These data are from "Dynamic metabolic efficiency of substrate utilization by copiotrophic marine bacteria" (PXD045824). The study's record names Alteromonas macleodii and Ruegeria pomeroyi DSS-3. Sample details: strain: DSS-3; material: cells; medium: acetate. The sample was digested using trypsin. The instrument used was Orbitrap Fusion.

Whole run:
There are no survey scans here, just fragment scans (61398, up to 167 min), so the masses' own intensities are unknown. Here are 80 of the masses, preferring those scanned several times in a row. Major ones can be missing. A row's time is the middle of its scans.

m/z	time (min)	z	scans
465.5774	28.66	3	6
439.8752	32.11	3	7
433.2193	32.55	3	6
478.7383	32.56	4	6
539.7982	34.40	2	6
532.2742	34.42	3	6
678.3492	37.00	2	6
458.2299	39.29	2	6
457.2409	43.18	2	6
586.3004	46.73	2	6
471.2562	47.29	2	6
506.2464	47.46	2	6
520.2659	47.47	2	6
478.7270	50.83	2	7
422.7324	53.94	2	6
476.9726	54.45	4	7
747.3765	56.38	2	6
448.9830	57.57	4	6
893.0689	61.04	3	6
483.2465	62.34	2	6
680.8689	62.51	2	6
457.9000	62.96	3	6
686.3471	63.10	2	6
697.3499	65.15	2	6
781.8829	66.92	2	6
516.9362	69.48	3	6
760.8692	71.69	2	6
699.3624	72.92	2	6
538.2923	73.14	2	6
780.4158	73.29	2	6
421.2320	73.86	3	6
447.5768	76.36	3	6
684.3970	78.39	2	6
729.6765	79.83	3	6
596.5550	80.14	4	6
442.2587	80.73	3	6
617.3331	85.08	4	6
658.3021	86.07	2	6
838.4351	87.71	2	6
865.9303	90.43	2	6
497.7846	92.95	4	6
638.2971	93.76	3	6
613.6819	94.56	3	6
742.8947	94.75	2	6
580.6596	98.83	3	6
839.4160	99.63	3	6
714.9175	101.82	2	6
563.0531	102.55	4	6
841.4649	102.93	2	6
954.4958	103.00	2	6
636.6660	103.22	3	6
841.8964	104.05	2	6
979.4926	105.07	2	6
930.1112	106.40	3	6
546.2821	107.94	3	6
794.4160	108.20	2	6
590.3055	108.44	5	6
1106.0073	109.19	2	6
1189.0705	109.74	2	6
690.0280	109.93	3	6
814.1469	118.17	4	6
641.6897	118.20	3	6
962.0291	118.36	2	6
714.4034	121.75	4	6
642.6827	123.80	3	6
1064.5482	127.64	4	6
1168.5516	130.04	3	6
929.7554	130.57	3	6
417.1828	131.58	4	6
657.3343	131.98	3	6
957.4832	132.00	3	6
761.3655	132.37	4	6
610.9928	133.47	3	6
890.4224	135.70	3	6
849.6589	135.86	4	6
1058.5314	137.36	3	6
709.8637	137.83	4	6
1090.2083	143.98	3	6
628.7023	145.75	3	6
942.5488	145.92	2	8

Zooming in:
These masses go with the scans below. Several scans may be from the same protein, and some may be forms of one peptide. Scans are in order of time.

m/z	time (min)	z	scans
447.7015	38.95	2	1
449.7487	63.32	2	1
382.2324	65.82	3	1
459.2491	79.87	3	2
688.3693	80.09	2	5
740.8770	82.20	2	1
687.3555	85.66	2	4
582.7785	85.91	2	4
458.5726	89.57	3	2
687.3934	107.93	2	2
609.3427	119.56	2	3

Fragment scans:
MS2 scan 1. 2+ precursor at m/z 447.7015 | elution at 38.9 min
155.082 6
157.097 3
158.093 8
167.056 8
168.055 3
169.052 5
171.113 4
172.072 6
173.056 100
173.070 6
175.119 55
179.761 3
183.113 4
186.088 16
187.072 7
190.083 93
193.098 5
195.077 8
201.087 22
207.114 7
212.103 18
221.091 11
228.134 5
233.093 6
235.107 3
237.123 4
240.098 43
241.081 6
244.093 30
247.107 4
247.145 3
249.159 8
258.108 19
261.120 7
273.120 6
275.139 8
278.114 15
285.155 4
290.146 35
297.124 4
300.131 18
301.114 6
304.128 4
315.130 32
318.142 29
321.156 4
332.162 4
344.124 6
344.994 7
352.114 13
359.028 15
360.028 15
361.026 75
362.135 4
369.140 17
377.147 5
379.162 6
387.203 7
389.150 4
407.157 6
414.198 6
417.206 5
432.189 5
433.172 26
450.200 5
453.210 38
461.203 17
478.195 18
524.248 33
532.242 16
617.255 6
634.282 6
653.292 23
Call: YGGEAVGAGN
Certainty: 0.99
From: Large ribosomal subunit protein bL27 (rpmA, Q5LRY1)
Annotated peaks:
190.08	y_2
261.12	y_3
318.14	y_4
417.21	y_5
221.09	b_2
278.11	b_3
407.16	b_4
478.20	b_5
634.28	b_7
172.07	y_2-H2O
173.06	y_2-NH3
244.09	y_3-NH3
300.13	y_4-H2O
301.11	y_4-NH3
389.15	b_4-H2O
193.10	a_2
379.16	a_4
450.20	a_5
186.09	int. GAG
228.13	int. AVG
240.10	int. GEA-H2O
258.11	int. GEA
285.16	int. VGAG
315.13	int. GGEA

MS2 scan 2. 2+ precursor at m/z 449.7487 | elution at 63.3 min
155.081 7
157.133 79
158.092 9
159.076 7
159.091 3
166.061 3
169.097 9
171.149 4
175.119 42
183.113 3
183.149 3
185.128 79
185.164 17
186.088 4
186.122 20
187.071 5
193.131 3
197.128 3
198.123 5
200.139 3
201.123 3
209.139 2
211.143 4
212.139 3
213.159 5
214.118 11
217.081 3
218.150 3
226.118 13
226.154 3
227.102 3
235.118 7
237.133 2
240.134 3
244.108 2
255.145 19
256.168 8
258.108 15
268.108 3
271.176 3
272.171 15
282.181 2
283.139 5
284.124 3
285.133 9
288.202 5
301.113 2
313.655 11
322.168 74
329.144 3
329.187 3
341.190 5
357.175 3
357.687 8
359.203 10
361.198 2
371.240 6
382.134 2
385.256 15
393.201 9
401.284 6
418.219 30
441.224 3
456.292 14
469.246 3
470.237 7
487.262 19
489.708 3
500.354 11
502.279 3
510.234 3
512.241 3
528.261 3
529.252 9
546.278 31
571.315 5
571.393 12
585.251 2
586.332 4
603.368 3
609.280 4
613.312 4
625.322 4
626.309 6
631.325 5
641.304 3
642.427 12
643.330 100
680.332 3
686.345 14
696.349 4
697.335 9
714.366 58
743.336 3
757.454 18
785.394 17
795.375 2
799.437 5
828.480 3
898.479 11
Call: ALAPQGWR
Certainty: 0.99
From: NAD-dependent epimerase/dehydratase domain-containing protein (SPO3755, Q5LM08)
Annotated peaks:
175.12	y_1
361.20	y_2
418.22	y_3
546.28	y_4
643.33	y_5
322.17	y_5++
714.37	y_6
357.69	y_6++
185.13	b_2
256.17	b_3
158.09	y_1-NH3
529.25	y_4-NH3
626.31	y_5-NH3
313.66	y_5-NH3++
697.34	y_6-NH3
157.13	a_2
169.10	int. AP
186.09	int. QG
198.12	int. PQ-CO
226.12	int. PQ
244.11	int. GW
282.18	int. LAP
283.14	int. PQG
159.09	imm(W)

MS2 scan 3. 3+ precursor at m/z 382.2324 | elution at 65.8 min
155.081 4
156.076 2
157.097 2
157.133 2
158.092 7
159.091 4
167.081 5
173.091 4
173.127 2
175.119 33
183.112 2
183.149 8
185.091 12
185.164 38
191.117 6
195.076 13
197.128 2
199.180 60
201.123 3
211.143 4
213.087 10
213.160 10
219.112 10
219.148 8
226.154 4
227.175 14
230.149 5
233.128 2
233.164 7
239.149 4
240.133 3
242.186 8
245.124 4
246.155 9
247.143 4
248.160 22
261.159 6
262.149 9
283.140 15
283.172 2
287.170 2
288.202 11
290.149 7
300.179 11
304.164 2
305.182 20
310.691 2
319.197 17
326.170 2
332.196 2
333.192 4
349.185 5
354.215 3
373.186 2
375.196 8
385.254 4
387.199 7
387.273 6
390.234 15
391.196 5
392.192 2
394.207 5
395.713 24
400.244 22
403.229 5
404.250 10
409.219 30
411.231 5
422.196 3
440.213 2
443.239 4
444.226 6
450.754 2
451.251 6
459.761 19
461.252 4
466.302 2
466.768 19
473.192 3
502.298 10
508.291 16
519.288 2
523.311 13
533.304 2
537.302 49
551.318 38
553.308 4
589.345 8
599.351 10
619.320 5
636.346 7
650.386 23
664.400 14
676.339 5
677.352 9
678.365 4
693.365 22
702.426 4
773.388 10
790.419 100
Call: IIKPGQVFSR
Certainty: 0.99
From: NAD-dependent epimerase/dehydratase domain-containing protein (SPO3755, Q5LM08)
Annotated peaks:
175.12	y_1
262.15	y_2
409.22	y_3
508.29	y_4
636.35	y_5
693.37	y_6
790.42	y_7
395.71	y_7++
459.76	y_8++
227.18	b_2
158.09	y_1-NH3
245.12	y_2-NH3
392.19	y_3-NH3
619.32	y_5-NH3
676.34	y_6-NH3
773.39	y_7-NH3
387.20	y_7-NH3++
450.75	y_8-H2O++
451.25	y_8-NH3++
310.69	b_6-NH3++
199.18	a_2
283.14	int. PGQ
411.23	int. KPGQ

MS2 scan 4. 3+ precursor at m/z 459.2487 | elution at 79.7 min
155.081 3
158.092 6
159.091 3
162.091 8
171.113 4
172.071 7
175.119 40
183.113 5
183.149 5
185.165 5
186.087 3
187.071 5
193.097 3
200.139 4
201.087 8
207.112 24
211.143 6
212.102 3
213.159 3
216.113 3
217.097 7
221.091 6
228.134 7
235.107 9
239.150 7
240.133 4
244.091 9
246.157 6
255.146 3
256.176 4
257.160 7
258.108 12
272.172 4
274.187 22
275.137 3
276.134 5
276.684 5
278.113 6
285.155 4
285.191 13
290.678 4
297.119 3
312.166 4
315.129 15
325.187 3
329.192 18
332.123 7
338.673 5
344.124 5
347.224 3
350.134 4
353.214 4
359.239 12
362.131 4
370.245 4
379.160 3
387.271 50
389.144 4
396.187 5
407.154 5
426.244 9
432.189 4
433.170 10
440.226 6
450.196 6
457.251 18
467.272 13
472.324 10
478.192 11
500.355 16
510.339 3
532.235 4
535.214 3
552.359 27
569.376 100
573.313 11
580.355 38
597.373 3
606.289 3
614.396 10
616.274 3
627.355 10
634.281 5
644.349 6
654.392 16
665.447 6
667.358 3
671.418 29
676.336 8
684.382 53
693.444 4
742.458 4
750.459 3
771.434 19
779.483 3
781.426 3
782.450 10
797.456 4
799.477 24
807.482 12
Compared with scan 1, this peptide measures about 481.34 Da heavier. The peaks in common include scan 1's b_2, b_3, b_4, b_5 and b_7. Shifted by that mass: that scan's y_2 to 671.42 (y_6 here), y_3 to 742.46 (y_7 here), y_4 to 799.48 (y_8 here).
Call: YGGEAVGAGNILVR
Certainty: 0.99
From: Large ribosomal subunit protein bL27 (rpmA, Q5LRY1)
Annotated peaks:
175.12	y_1
274.19	y_2
387.27	y_3
500.36	y_4
614.40	y_5
671.42	y_6
742.46	y_7
799.48	y_8
221.09	b_2
278.11	b_3
407.15	b_4
478.19	b_5
634.28	b_7
158.09	y_1-NH3
256.18	y_2-H2O
257.16	y_2-NH3
370.25	y_3-NH3
597.37	y_5-NH3
654.39	y_6-NH3
782.45	y_8-NH3
389.14	b_4-H2O
616.27	b_7-H2O
193.10	a_2
379.16	a_4
450.20	a_5
606.29	a_7
186.09	int. GAG
228.13	int. AVG
244.09	int. GGE
258.11	int. GEA
285.16	int. GNI
315.13	int. GGEA

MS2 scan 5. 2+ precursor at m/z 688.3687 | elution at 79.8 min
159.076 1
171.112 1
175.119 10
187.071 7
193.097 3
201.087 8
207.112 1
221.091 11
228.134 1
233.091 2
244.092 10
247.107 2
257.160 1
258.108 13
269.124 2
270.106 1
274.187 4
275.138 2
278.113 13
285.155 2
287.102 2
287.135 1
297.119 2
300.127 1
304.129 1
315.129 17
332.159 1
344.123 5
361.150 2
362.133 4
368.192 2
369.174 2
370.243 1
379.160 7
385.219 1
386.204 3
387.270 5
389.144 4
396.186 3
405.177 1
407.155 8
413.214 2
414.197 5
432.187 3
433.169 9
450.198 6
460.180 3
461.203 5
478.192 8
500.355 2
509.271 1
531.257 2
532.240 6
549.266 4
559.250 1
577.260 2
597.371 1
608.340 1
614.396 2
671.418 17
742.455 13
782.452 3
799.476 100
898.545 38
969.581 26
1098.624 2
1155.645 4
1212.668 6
The same neutral mass as scan 4, at another charge and at about the same time. Shared peaks include scan 4's y_1, y_2, y_3, y_4, y_5, y_6, y_7 and y_8.
Call: YGGEAVGAGNILVR
Certainty: 0.99
From: Large ribosomal subunit protein bL27 (rpmA, Q5LRY1)
Annotated peaks:
175.12	y_1
274.19	y_2
387.27	y_3
500.36	y_4
614.40	y_5
671.42	y_6
742.46	y_7
799.48	y_8
898.55	y_9
969.58	y_10
1098.62	y_11
1155.65	y_12
1212.67	y_13
221.09	b_2
278.11	b_3
407.16	b_4
478.19	b_5
577.26	b_6
257.16	y_2-NH3
370.24	y_3-NH3
597.37	y_5-NH3
782.45	y_8-NH3
389.14	b_4-H2O
460.18	b_5-H2O
559.25	b_6-H2O
193.10	a_2
379.16	a_4
450.20	a_5
549.27	a_6
159.08	int. GE-CO
171.11	int. AV
187.07	int. GE
201.09	int. EA
228.13	int. NI
244.09	int. GGE
258.11	int. GEA
285.16	int. GNI
300.13	int. GAGN
315.13	int. GGEA

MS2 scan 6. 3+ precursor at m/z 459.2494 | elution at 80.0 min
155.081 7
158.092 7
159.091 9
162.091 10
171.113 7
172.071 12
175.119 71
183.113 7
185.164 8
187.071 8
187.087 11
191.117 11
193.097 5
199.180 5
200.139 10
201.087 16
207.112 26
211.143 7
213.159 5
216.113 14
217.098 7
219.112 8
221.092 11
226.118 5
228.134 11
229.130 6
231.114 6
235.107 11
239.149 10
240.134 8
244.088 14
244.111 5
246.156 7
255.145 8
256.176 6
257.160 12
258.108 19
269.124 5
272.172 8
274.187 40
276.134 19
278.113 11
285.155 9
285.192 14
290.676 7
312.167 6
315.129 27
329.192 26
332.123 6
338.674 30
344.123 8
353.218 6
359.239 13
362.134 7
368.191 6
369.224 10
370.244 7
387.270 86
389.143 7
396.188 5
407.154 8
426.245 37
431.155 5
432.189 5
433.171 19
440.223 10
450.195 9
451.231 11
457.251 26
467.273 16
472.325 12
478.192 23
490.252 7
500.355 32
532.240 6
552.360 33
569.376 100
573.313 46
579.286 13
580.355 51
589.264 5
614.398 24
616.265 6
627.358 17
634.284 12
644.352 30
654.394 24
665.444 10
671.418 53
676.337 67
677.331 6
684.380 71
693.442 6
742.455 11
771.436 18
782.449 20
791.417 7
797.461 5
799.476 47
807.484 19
The same precursor as scan 4 and at about the same time. Recurring here: that scan's y_1, y_2, y_3, y_4, y_5, y_6, y_7 and y_8.
Call: YGGEAVGAGNILVR
Certainty: 0.99
From: Large ribosomal subunit protein bL27 (rpmA, Q5LRY1)
Annotated peaks:
175.12	y_1
274.19	y_2
387.27	y_3
500.36	y_4
614.40	y_5
671.42	y_6
742.46	y_7
799.48	y_8
221.09	b_2
278.11	b_3
407.15	b_4
478.19	b_5
634.28	b_7
158.09	y_1-NH3
256.18	y_2-H2O
257.16	y_2-NH3
370.24	y_3-NH3
654.39	y_6-NH3
782.45	y_8-NH3
389.14	b_4-H2O
616.27	b_7-H2O
193.10	a_2
450.20	a_5
228.13	int. AVG
258.11	int. GEA
285.16	int. GNI
315.13	int. GGEA

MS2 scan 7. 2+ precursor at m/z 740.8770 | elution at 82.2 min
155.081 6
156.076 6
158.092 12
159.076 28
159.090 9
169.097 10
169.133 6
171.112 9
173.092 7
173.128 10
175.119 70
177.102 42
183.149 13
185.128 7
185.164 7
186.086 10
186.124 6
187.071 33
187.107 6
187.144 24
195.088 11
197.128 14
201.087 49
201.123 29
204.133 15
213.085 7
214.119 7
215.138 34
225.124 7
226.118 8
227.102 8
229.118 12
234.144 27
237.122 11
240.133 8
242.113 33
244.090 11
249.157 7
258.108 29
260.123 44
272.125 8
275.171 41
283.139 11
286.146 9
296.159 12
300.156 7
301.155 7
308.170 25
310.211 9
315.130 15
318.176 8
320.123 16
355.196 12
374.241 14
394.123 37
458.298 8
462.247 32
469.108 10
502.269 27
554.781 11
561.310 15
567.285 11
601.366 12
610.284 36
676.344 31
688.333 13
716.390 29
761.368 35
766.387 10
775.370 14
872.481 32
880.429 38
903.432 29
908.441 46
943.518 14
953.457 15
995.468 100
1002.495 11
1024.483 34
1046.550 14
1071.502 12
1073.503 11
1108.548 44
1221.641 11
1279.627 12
Call: TGTLLSFGHGYTAR
Certainty: 0.99
From: NAD-dependent epimerase/dehydratase domain-containing protein (SPO3755, Q5LM08)
Annotated peaks:
175.12	y_1
567.29	y_5
761.37	y_7
908.44	y_8
995.47	y_9
1108.55	y_10
554.78	y_10++
1221.64	y_11
159.08	b_2
260.12	b_3
158.09	y_1-NH3
242.11	b_3-H2O
355.20	b_4-H2O

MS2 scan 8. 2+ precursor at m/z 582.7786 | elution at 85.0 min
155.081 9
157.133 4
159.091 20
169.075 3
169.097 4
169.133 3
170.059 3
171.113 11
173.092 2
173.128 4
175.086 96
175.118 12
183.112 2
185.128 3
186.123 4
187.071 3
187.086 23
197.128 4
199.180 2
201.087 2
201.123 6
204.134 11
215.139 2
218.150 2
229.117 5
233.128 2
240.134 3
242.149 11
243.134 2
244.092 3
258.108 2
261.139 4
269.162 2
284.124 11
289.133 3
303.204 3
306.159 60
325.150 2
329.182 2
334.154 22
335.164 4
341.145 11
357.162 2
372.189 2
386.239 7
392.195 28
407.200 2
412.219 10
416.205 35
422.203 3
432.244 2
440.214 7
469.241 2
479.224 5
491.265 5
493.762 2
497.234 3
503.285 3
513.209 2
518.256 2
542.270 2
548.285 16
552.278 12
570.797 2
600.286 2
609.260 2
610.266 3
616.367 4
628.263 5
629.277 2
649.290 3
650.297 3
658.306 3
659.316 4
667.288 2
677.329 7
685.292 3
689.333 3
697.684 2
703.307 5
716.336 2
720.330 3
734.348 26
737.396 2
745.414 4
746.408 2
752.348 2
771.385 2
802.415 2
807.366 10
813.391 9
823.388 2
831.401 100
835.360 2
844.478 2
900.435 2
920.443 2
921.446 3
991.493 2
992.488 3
Call: FWPGEGVGMGK
Certainty: 0.99
From: Large ribosomal subunit protein bL27 (rpmA, Q5LRY1)
Annotated peaks:
204.13	y_2
392.20	y_4
491.27	y_5
548.29	y_6
677.33	y_7
734.35	y_8
831.40	y_9
416.21	y_9++
334.15	b_2
186.12	y_2-H2O
659.32	y_7-H2O
716.34	y_8-H2O
813.39	y_9-H2O
407.20	y_9-H2O++
306.16	a_2
155.08	int. PG
187.07	int. GE
244.09	int. GEG
284.12	int. PGE
341.15	int. PGEG
440.21	int. PGEGV
497.23	int. PGEGVG
159.09	imm(W)
Probably mixed in: GLALSAMEVDR, charge 2, m/z 581.30; its peaks: b_2 171.11, y_1 175.12, b_3 242.15, y_4 518.26, y_6 720.33, y_7 807.37, y_8 920.44, y_9 991.49

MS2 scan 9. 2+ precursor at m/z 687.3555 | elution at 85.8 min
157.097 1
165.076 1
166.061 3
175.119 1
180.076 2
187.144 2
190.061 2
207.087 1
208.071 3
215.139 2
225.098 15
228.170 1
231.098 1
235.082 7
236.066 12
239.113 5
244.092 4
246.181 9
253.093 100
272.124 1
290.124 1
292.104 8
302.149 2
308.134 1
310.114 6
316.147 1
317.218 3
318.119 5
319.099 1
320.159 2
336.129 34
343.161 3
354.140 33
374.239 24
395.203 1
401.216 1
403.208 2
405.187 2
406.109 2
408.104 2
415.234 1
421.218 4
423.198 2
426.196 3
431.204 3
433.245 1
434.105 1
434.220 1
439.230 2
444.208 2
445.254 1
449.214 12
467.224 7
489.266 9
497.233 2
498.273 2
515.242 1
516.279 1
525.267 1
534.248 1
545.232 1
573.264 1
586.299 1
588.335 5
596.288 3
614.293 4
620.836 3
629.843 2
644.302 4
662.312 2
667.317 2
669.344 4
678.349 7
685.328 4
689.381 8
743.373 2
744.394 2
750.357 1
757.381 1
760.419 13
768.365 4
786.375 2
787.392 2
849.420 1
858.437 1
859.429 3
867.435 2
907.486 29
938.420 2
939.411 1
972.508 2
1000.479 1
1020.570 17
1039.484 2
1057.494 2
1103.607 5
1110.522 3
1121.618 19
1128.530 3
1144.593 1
Call: DHTIFATVDGAVK
Certainty: 0.99
From: Large ribosomal subunit protein bL27 (rpmA, Q5LRY1)
Annotated peaks:
246.18	y_2
317.22	y_3
374.24	y_4
489.27	y_5
588.34	y_6
689.38	y_7
760.42	y_8
907.49	y_9
1020.57	y_10
1121.62	y_11
629.84	y_12++
253.09	b_2
354.14	b_3
467.22	b_4
614.29	b_5
685.33	b_6
786.38	b_7
1000.48	b_9
1057.49	b_10
1128.53	b_11
228.17	y_2-H2O
1103.61	y_11-H2O
620.84	y_12-H2O++
235.08	b_2-H2O
336.13	b_3-H2O
449.21	b_4-H2O
667.32	b_6-H2O
768.37	b_7-H2O
867.44	b_8-H2O
434.22	b_8-H2O++
1039.48	b_10-H2O
1110.52	b_11-H2O
225.10	a_2
439.23	a_4
586.30	a_5
678.35	prec-H2O++
187.14	int. TI-CO
215.14	int. TI
239.11	int. HT
244.09	int. DGA
272.12	int. VDG
302.15	int. FAT-H2O
316.15	int. TVD
320.16	int. FAT
343.16	int. VDGA
433.25	int. TIFA

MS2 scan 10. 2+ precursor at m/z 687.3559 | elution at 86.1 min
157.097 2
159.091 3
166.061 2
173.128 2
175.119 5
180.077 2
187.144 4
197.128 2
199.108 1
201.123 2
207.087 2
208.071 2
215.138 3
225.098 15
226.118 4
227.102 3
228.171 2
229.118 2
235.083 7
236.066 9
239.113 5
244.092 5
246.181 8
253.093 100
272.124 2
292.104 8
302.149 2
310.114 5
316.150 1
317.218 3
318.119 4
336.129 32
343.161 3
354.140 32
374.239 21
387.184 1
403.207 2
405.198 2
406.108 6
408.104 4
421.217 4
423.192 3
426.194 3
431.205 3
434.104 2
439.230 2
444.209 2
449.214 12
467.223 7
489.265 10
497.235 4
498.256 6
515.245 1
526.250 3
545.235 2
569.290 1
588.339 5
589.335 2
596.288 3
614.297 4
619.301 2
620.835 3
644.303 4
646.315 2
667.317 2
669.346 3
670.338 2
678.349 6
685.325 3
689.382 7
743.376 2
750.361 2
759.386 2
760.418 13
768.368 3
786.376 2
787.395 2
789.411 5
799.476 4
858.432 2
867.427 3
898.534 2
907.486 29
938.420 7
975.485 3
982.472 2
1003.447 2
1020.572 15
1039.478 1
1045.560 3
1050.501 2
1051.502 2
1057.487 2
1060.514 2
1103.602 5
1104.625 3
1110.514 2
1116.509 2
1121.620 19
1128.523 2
Same precursor as scan 9 and at about the same time. Recurring here: scan 9's y_4, y_5, y_6, y_7, y_8, y_9, y_10 and y_11.
Call: DHTIFATVDGAVK
Certainty: 0.99
From: Large ribosomal subunit protein bL27 (rpmA, Q5LRY1)
Annotated peaks:
246.18	y_2
317.22	y_3
374.24	y_4
489.27	y_5
588.34	y_6
689.38	y_7
760.42	y_8
907.49	y_9
1020.57	y_10
1121.62	y_11
253.09	b_2
354.14	b_3
467.22	b_4
614.30	b_5
685.33	b_6
786.38	b_7
1057.49	b_10
1128.52	b_11
228.17	y_2-H2O
1103.60	y_11-H2O
620.84	y_12-H2O++
235.08	b_2-H2O
336.13	b_3-H2O
449.21	b_4-H2O
667.32	b_6-H2O
768.37	b_7-H2O
867.43	b_8-H2O
1039.48	b_10-H2O
1110.51	b_11-H2O
225.10	a_2
439.23	a_4
678.35	prec-H2O++
173.13	int. TV-CO
187.14	int. TI-CO
197.13	int. TI-H2O
201.12	int. TV
215.14	int. TI
239.11	int. HT
244.09	int. DGA
272.12	int. VDG
316.15	int. TVD
343.16	int. VDGA
387.18	int. ATVD

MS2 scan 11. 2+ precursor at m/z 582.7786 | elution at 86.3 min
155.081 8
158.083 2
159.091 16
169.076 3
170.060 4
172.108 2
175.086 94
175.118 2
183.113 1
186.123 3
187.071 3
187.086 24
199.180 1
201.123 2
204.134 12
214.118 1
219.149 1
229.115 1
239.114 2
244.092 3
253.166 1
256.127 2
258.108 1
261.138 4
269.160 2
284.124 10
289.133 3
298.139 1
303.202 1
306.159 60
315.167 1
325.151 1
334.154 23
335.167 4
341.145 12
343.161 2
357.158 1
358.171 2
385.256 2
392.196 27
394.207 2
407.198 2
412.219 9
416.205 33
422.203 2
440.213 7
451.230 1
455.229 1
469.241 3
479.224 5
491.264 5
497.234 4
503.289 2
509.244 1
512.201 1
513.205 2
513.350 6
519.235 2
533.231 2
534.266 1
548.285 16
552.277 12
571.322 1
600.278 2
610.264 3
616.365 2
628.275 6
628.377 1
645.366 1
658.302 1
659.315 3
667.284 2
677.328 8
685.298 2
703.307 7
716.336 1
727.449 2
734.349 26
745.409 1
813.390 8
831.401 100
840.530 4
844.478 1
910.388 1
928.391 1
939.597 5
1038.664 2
The same precursor as scan 8. Shared peaks include that scan's y_2, y_4, y_5, y_6, y_7, y_8, y_9 and y_9++.
Call: FWPGEGVGMGK
Certainty: 0.99
From: Large ribosomal subunit protein bL27 (rpmA, Q5LRY1)
Annotated peaks:
204.13	y_2
392.20	y_4
491.26	y_5
548.29	y_6
677.33	y_7
734.35	y_8
831.40	y_9
416.21	y_9++
509.24	y_10++
334.15	b_2
186.12	y_2-H2O
659.32	y_7-H2O
716.34	y_8-H2O
813.39	y_9-H2O
407.20	y_9-H2O++
306.16	a_2
155.08	int. PG
187.07	int. GE
214.12	int. GVG
244.09	int. GEG
284.12	int. PGE
341.15	int. PGEG
440.21	int. PGEGV
497.23	int. PGEGVG
159.09	imm(W)
Probably mixed in: GGLDTVTHGTDTHVVLVDLRPK, charge 4, m/z 583.32; its peaks: b_4 343.16, y_4 513.35, y_5 628.38, y_6 727.45, y_7 840.53, y_8 939.60, y_9 1038.66

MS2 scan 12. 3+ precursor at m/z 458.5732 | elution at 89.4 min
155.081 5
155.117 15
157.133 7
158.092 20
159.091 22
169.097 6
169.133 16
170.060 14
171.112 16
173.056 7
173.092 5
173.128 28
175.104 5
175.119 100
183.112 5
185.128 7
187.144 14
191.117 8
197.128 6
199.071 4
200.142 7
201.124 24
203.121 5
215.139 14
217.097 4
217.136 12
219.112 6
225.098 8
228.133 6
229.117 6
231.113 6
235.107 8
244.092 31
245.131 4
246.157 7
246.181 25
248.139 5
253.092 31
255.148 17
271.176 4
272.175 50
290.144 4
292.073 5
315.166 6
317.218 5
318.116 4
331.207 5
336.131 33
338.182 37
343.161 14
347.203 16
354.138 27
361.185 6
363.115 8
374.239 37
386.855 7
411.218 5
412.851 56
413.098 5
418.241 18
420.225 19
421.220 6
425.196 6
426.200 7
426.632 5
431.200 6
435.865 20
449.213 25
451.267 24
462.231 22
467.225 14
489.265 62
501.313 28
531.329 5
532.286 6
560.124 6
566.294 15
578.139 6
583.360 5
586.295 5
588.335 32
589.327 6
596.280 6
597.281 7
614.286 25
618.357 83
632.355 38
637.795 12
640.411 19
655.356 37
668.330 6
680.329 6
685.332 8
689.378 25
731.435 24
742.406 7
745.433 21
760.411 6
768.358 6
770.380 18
Same neutral mass as scan 10, at another charge, but 3 min later. The peaks in common include that scan's b_6, y_2, y_3, y_4, y_5, y_6, y_7 and y_8.
Call: DHTIFATVDGAVK
Certainty: 0.99
From: Large ribosomal subunit protein bL27 (rpmA, Q5LRY1)
Annotated peaks:
246.18	y_2
317.22	y_3
374.24	y_4
489.27	y_5
588.34	y_6
689.38	y_7
760.41	y_8
253.09	b_2
354.14	b_3
467.23	b_4
614.29	b_5
685.33	b_6
742.41	y_8-H2O
336.13	b_3-H2O
449.21	b_4-H2O
596.28	b_5-H2O
768.36	b_7-H2O
225.10	a_2
586.30	a_5
228.13	int. GAV
244.09	int. DGA
343.16	int. VDGA

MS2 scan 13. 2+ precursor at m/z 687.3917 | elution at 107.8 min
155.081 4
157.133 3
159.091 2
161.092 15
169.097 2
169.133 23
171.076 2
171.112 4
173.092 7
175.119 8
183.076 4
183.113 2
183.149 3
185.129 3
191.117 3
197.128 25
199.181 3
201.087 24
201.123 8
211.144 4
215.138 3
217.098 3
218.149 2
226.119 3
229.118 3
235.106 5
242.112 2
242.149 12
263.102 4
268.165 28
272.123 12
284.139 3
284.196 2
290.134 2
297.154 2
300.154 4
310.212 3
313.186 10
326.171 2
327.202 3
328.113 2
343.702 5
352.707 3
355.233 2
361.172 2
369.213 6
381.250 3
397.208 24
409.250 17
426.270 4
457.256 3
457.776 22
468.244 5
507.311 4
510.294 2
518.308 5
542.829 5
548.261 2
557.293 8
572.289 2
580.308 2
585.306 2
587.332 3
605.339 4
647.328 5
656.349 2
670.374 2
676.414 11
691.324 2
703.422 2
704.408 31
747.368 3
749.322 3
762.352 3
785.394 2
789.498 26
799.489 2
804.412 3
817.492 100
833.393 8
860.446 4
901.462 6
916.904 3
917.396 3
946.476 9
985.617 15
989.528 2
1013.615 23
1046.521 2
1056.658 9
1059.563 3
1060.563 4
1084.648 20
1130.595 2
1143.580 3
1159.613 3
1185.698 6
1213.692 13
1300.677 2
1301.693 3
Call: RTFISVLPVAEAA
Certainty: 0.99
From: Large ribosomal subunit protein bL27 (rpmA, Q5LRY1)
Annotated peaks:
161.09	y_2
290.13	y_3
361.17	y_4
557.29	y_6
670.37	y_7
518.31	b_4
605.34	b_5
704.41	b_6
352.71	b_6++
817.49	b_7
409.25	b_7++
457.78	b_8++
1013.62	b_9
507.31	b_9++
1084.65	b_10
542.83	b_10++
1213.69	b_11
272.12	y_3-H2O
587.33	b_5-H2O
343.70	b_6-H2O++
799.49	b_7-H2O
676.41	a_6
789.50	a_7
985.62	a_9
1056.66	a_10
1185.70	a_11
169.13	int. PV-CO
171.11	int. VA
173.09	int. AE-CO
183.08	int. AE-H2O
183.11	int. IS-H2O
183.15	int. LP-CO
197.13	int. PV
201.09	int. AE
201.12	int. IS
211.14	int. LP
268.17	int. PVA
300.15	int. VAE
310.21	int. VLP
381.25	int. LPVA
397.21	int. PVAE
468.24	int. PVAEA

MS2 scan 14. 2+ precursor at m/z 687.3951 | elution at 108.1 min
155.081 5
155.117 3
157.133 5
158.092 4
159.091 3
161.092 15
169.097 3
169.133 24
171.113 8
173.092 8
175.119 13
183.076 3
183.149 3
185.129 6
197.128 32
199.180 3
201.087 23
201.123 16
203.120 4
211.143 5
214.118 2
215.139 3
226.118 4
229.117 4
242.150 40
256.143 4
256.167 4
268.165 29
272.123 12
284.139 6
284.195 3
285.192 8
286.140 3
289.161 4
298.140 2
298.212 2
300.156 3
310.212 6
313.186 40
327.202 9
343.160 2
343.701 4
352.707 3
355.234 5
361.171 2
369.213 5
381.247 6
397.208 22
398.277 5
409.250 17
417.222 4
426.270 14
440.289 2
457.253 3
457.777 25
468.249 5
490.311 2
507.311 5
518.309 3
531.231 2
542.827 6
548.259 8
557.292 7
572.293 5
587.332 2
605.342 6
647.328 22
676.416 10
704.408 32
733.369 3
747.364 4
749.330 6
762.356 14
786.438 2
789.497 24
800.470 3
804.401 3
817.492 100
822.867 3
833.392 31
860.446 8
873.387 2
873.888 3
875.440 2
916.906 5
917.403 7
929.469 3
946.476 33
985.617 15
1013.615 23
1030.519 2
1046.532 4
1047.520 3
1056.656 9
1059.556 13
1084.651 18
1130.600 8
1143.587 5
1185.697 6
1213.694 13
Same precursor as scan 13 and at about the same time. Recurring here: that scan's b_9, b_9++, b_10, b_10++, b_11, y_2, y_4 and y_6.
Call: RTFISVLPVAEAA
Certainty: 0.99
From: Large ribosomal subunit protein bL27 (rpmA, Q5LRY1)
Annotated peaks:
161.09	y_2
361.17	y_4
557.29	y_6
518.31	b_4
605.34	b_5
704.41	b_6
352.71	b_6++
817.49	b_7
409.25	b_7++
457.78	b_8++
1013.62	b_9
507.31	b_9++
1084.65	b_10
542.83	b_10++
1213.69	b_11
272.12	y_3-H2O
343.16	y_4-H2O
587.33	b_5-H2O
343.70	b_6-H2O++
800.47	b_7-NH3
490.31	a_4
676.42	a_6
789.50	a_7
985.62	a_9
1056.66	a_10
1185.70	a_11
268.17	int. PVA
300.16	int. VAE
310.21	int. VLP
381.25	int. LPVA
397.21	int. PVAE

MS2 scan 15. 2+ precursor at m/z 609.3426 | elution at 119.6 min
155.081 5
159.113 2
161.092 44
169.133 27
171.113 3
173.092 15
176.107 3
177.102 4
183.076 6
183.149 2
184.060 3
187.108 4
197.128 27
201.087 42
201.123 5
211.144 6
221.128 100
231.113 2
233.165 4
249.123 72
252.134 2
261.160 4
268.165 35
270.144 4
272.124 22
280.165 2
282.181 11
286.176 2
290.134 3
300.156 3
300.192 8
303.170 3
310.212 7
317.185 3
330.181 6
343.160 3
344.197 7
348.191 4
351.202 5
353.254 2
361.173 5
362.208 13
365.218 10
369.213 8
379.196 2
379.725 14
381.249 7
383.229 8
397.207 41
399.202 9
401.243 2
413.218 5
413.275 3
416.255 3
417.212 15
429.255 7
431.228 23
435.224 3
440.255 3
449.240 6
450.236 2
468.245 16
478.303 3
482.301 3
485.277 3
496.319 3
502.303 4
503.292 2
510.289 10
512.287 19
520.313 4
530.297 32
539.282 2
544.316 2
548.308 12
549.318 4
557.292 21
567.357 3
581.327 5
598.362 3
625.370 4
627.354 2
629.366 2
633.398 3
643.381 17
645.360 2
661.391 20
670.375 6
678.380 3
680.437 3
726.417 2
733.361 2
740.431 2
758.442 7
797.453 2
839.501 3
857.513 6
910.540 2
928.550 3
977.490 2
Against scan 13, this peptide measures about 156.10 Da lighter. The peaks in common include scan 13's y_2, y_3, y_4, y_6 and y_7. Moved by the same mass: scan 13's b_4 to 362.21 (b_3 here), b_5 to 449.24 (b_4 here), b_6 to 548.31 (b_5 here), b_7 to 661.39 (b_6 here), b_9 to 857.51 (b_8 here).
Call: TFISVLPVAEAA
Certainty: 0.99
From: Large ribosomal subunit protein bL27 (rpmA, Q5LRY1)
Annotated peaks:
161.09	y_2
290.13	y_3
361.17	y_4
557.29	y_6
670.38	y_7
249.12	b_2
362.21	b_3
449.24	b_4
548.31	b_5
661.39	b_6
758.44	b_7
857.51	b_8
928.55	b_9
272.12	y_3-H2O
343.16	y_4-H2O
539.28	y_6-H2O
231.11	b_2-H2O
344.20	b_3-H2O
431.23	b_4-H2O
530.30	b_5-H2O
643.38	b_6-H2O
740.43	b_7-H2O
839.50	b_8-H2O
910.54	b_9-H2O
221.13	a_2
520.31	a_5
633.40	a_6
159.11	int. SV-CO
169.13	int. PV-CO
171.11	int. VA
173.09	int. AE-CO
183.08	int. AE-H2O
183.15	int. LP-CO
187.11	int. SV
197.13	int. PV
201.09	int. AE
201.12	int. IS
211.14	int. LP
233.17	int. FI-CO
261.16	int. FI
268.17	int. PVA
282.18	int. ISV-H2O
300.16	int. VAE
300.19	int. ISV
310.21	int. VLP
330.18	int. FIS-H2O
348.19	int. FIS
381.25	int. LPVA
397.21	int. PVAE
413.28	int. ISVL
468.25	int. PVAEA

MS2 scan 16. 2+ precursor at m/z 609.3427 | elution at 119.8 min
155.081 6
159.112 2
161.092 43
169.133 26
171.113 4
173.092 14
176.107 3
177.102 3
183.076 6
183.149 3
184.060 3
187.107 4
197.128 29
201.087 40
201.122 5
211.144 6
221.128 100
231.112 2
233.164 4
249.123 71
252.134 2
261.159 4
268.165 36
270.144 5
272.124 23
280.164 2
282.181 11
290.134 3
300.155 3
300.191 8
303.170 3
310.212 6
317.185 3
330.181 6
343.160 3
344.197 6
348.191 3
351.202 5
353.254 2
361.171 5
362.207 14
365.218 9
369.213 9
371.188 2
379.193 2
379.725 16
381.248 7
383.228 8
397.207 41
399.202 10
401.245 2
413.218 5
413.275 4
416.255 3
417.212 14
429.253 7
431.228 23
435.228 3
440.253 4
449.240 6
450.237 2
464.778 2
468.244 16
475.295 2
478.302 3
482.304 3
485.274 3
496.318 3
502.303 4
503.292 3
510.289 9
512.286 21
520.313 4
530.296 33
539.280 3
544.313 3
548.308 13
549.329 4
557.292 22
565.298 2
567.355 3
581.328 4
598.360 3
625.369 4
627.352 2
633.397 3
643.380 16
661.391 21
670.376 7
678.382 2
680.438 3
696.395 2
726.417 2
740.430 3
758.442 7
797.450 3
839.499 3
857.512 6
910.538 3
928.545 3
The same precursor as scan 15 and at about the same time. The peaks in common include scan 15's b_7, b_8, b_9, y_2, y_3, y_4, y_6 and y_7.
Call: TFISVLPVAEAA
Certainty: 0.99
From: Large ribosomal subunit protein bL27 (rpmA, Q5LRY1)
Annotated peaks:
161.09	y_2
290.13	y_3
361.17	y_4
557.29	y_6
670.38	y_7
249.12	b_2
362.21	b_3
449.24	b_4
548.31	b_5
661.39	b_6
758.44	b_7
857.51	b_8
928.55	b_9
272.12	y_3-H2O
343.16	y_4-H2O
539.28	y_6-H2O
231.11	b_2-H2O
344.20	b_3-H2O
431.23	b_4-H2O
530.30	b_5-H2O
643.38	b_6-H2O
740.43	b_7-H2O
839.50	b_8-H2O
910.54	b_9-H2O
221.13	a_2
520.31	a_5
633.40	a_6
159.11	int. SV-CO
169.13	int. PV-CO
171.11	int. VA
173.09	int. AE-CO
183.08	int. AE-H2O
183.15	int. LP-CO
187.11	int. SV
197.13	int. PV
201.09	int. AE
201.12	int. IS
211.14	int. LP
233.16	int. FI-CO
261.16	int. FI
268.17	int. PVA
282.18	int. ISV-H2O
300.16	int. VAE
300.19	int. ISV
310.21	int. VLP
330.18	int. FIS-H2O
348.19	int. FIS
381.25	int. LPVA
397.21	int. PVAE
413.28	int. ISVL
468.24	int. PVAEA

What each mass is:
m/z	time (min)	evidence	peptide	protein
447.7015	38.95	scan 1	YGGEAVGAGN	rpmA
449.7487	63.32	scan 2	ALAPQGWR	NAD-dependent epimerase/dehydratase domain-containing protein (Q5LM08)
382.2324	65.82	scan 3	IIKPGQVFSR	NAD-dependent epimerase/dehydratase domain-containing protein (Q5LM08)
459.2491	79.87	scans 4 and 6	YGGEAVGAGNILVR	rpmA
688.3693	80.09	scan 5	YGGEAVGAGNILVR	rpmA
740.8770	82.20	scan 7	TGTLLSFGHGYTAR	NAD-dependent epimerase/dehydratase domain-containing protein (Q5LM08)
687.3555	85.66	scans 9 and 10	DHTIFATVDGAVK	rpmA
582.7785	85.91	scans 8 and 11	FWPGEGVGMGK	rpmA
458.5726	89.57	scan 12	DHTIFATVDGAVK	rpmA
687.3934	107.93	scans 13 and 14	RTFISVLPVAEAA	rpmA
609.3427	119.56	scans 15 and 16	TFISVLPVAEAA	rpmA

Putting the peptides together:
- Scans 1, 4, 5, 6, 8, 9, 10, 11, 12, 13, 14, 15 and 16: 6 peptides of Large ribosomal subunit protein bL27 (rpmA, Q5LRY1). These scans cover residues 26-39, 45-68 and 76-88 of its 89 residues.
- Scans 2, 3 and 7: 3 peptides of NAD-dependent epimerase/dehydratase domain-containing protein (SPO3755, Q5LM08). These scans cover residues 2-15, 20-27 and 170-179 of its 283 residues.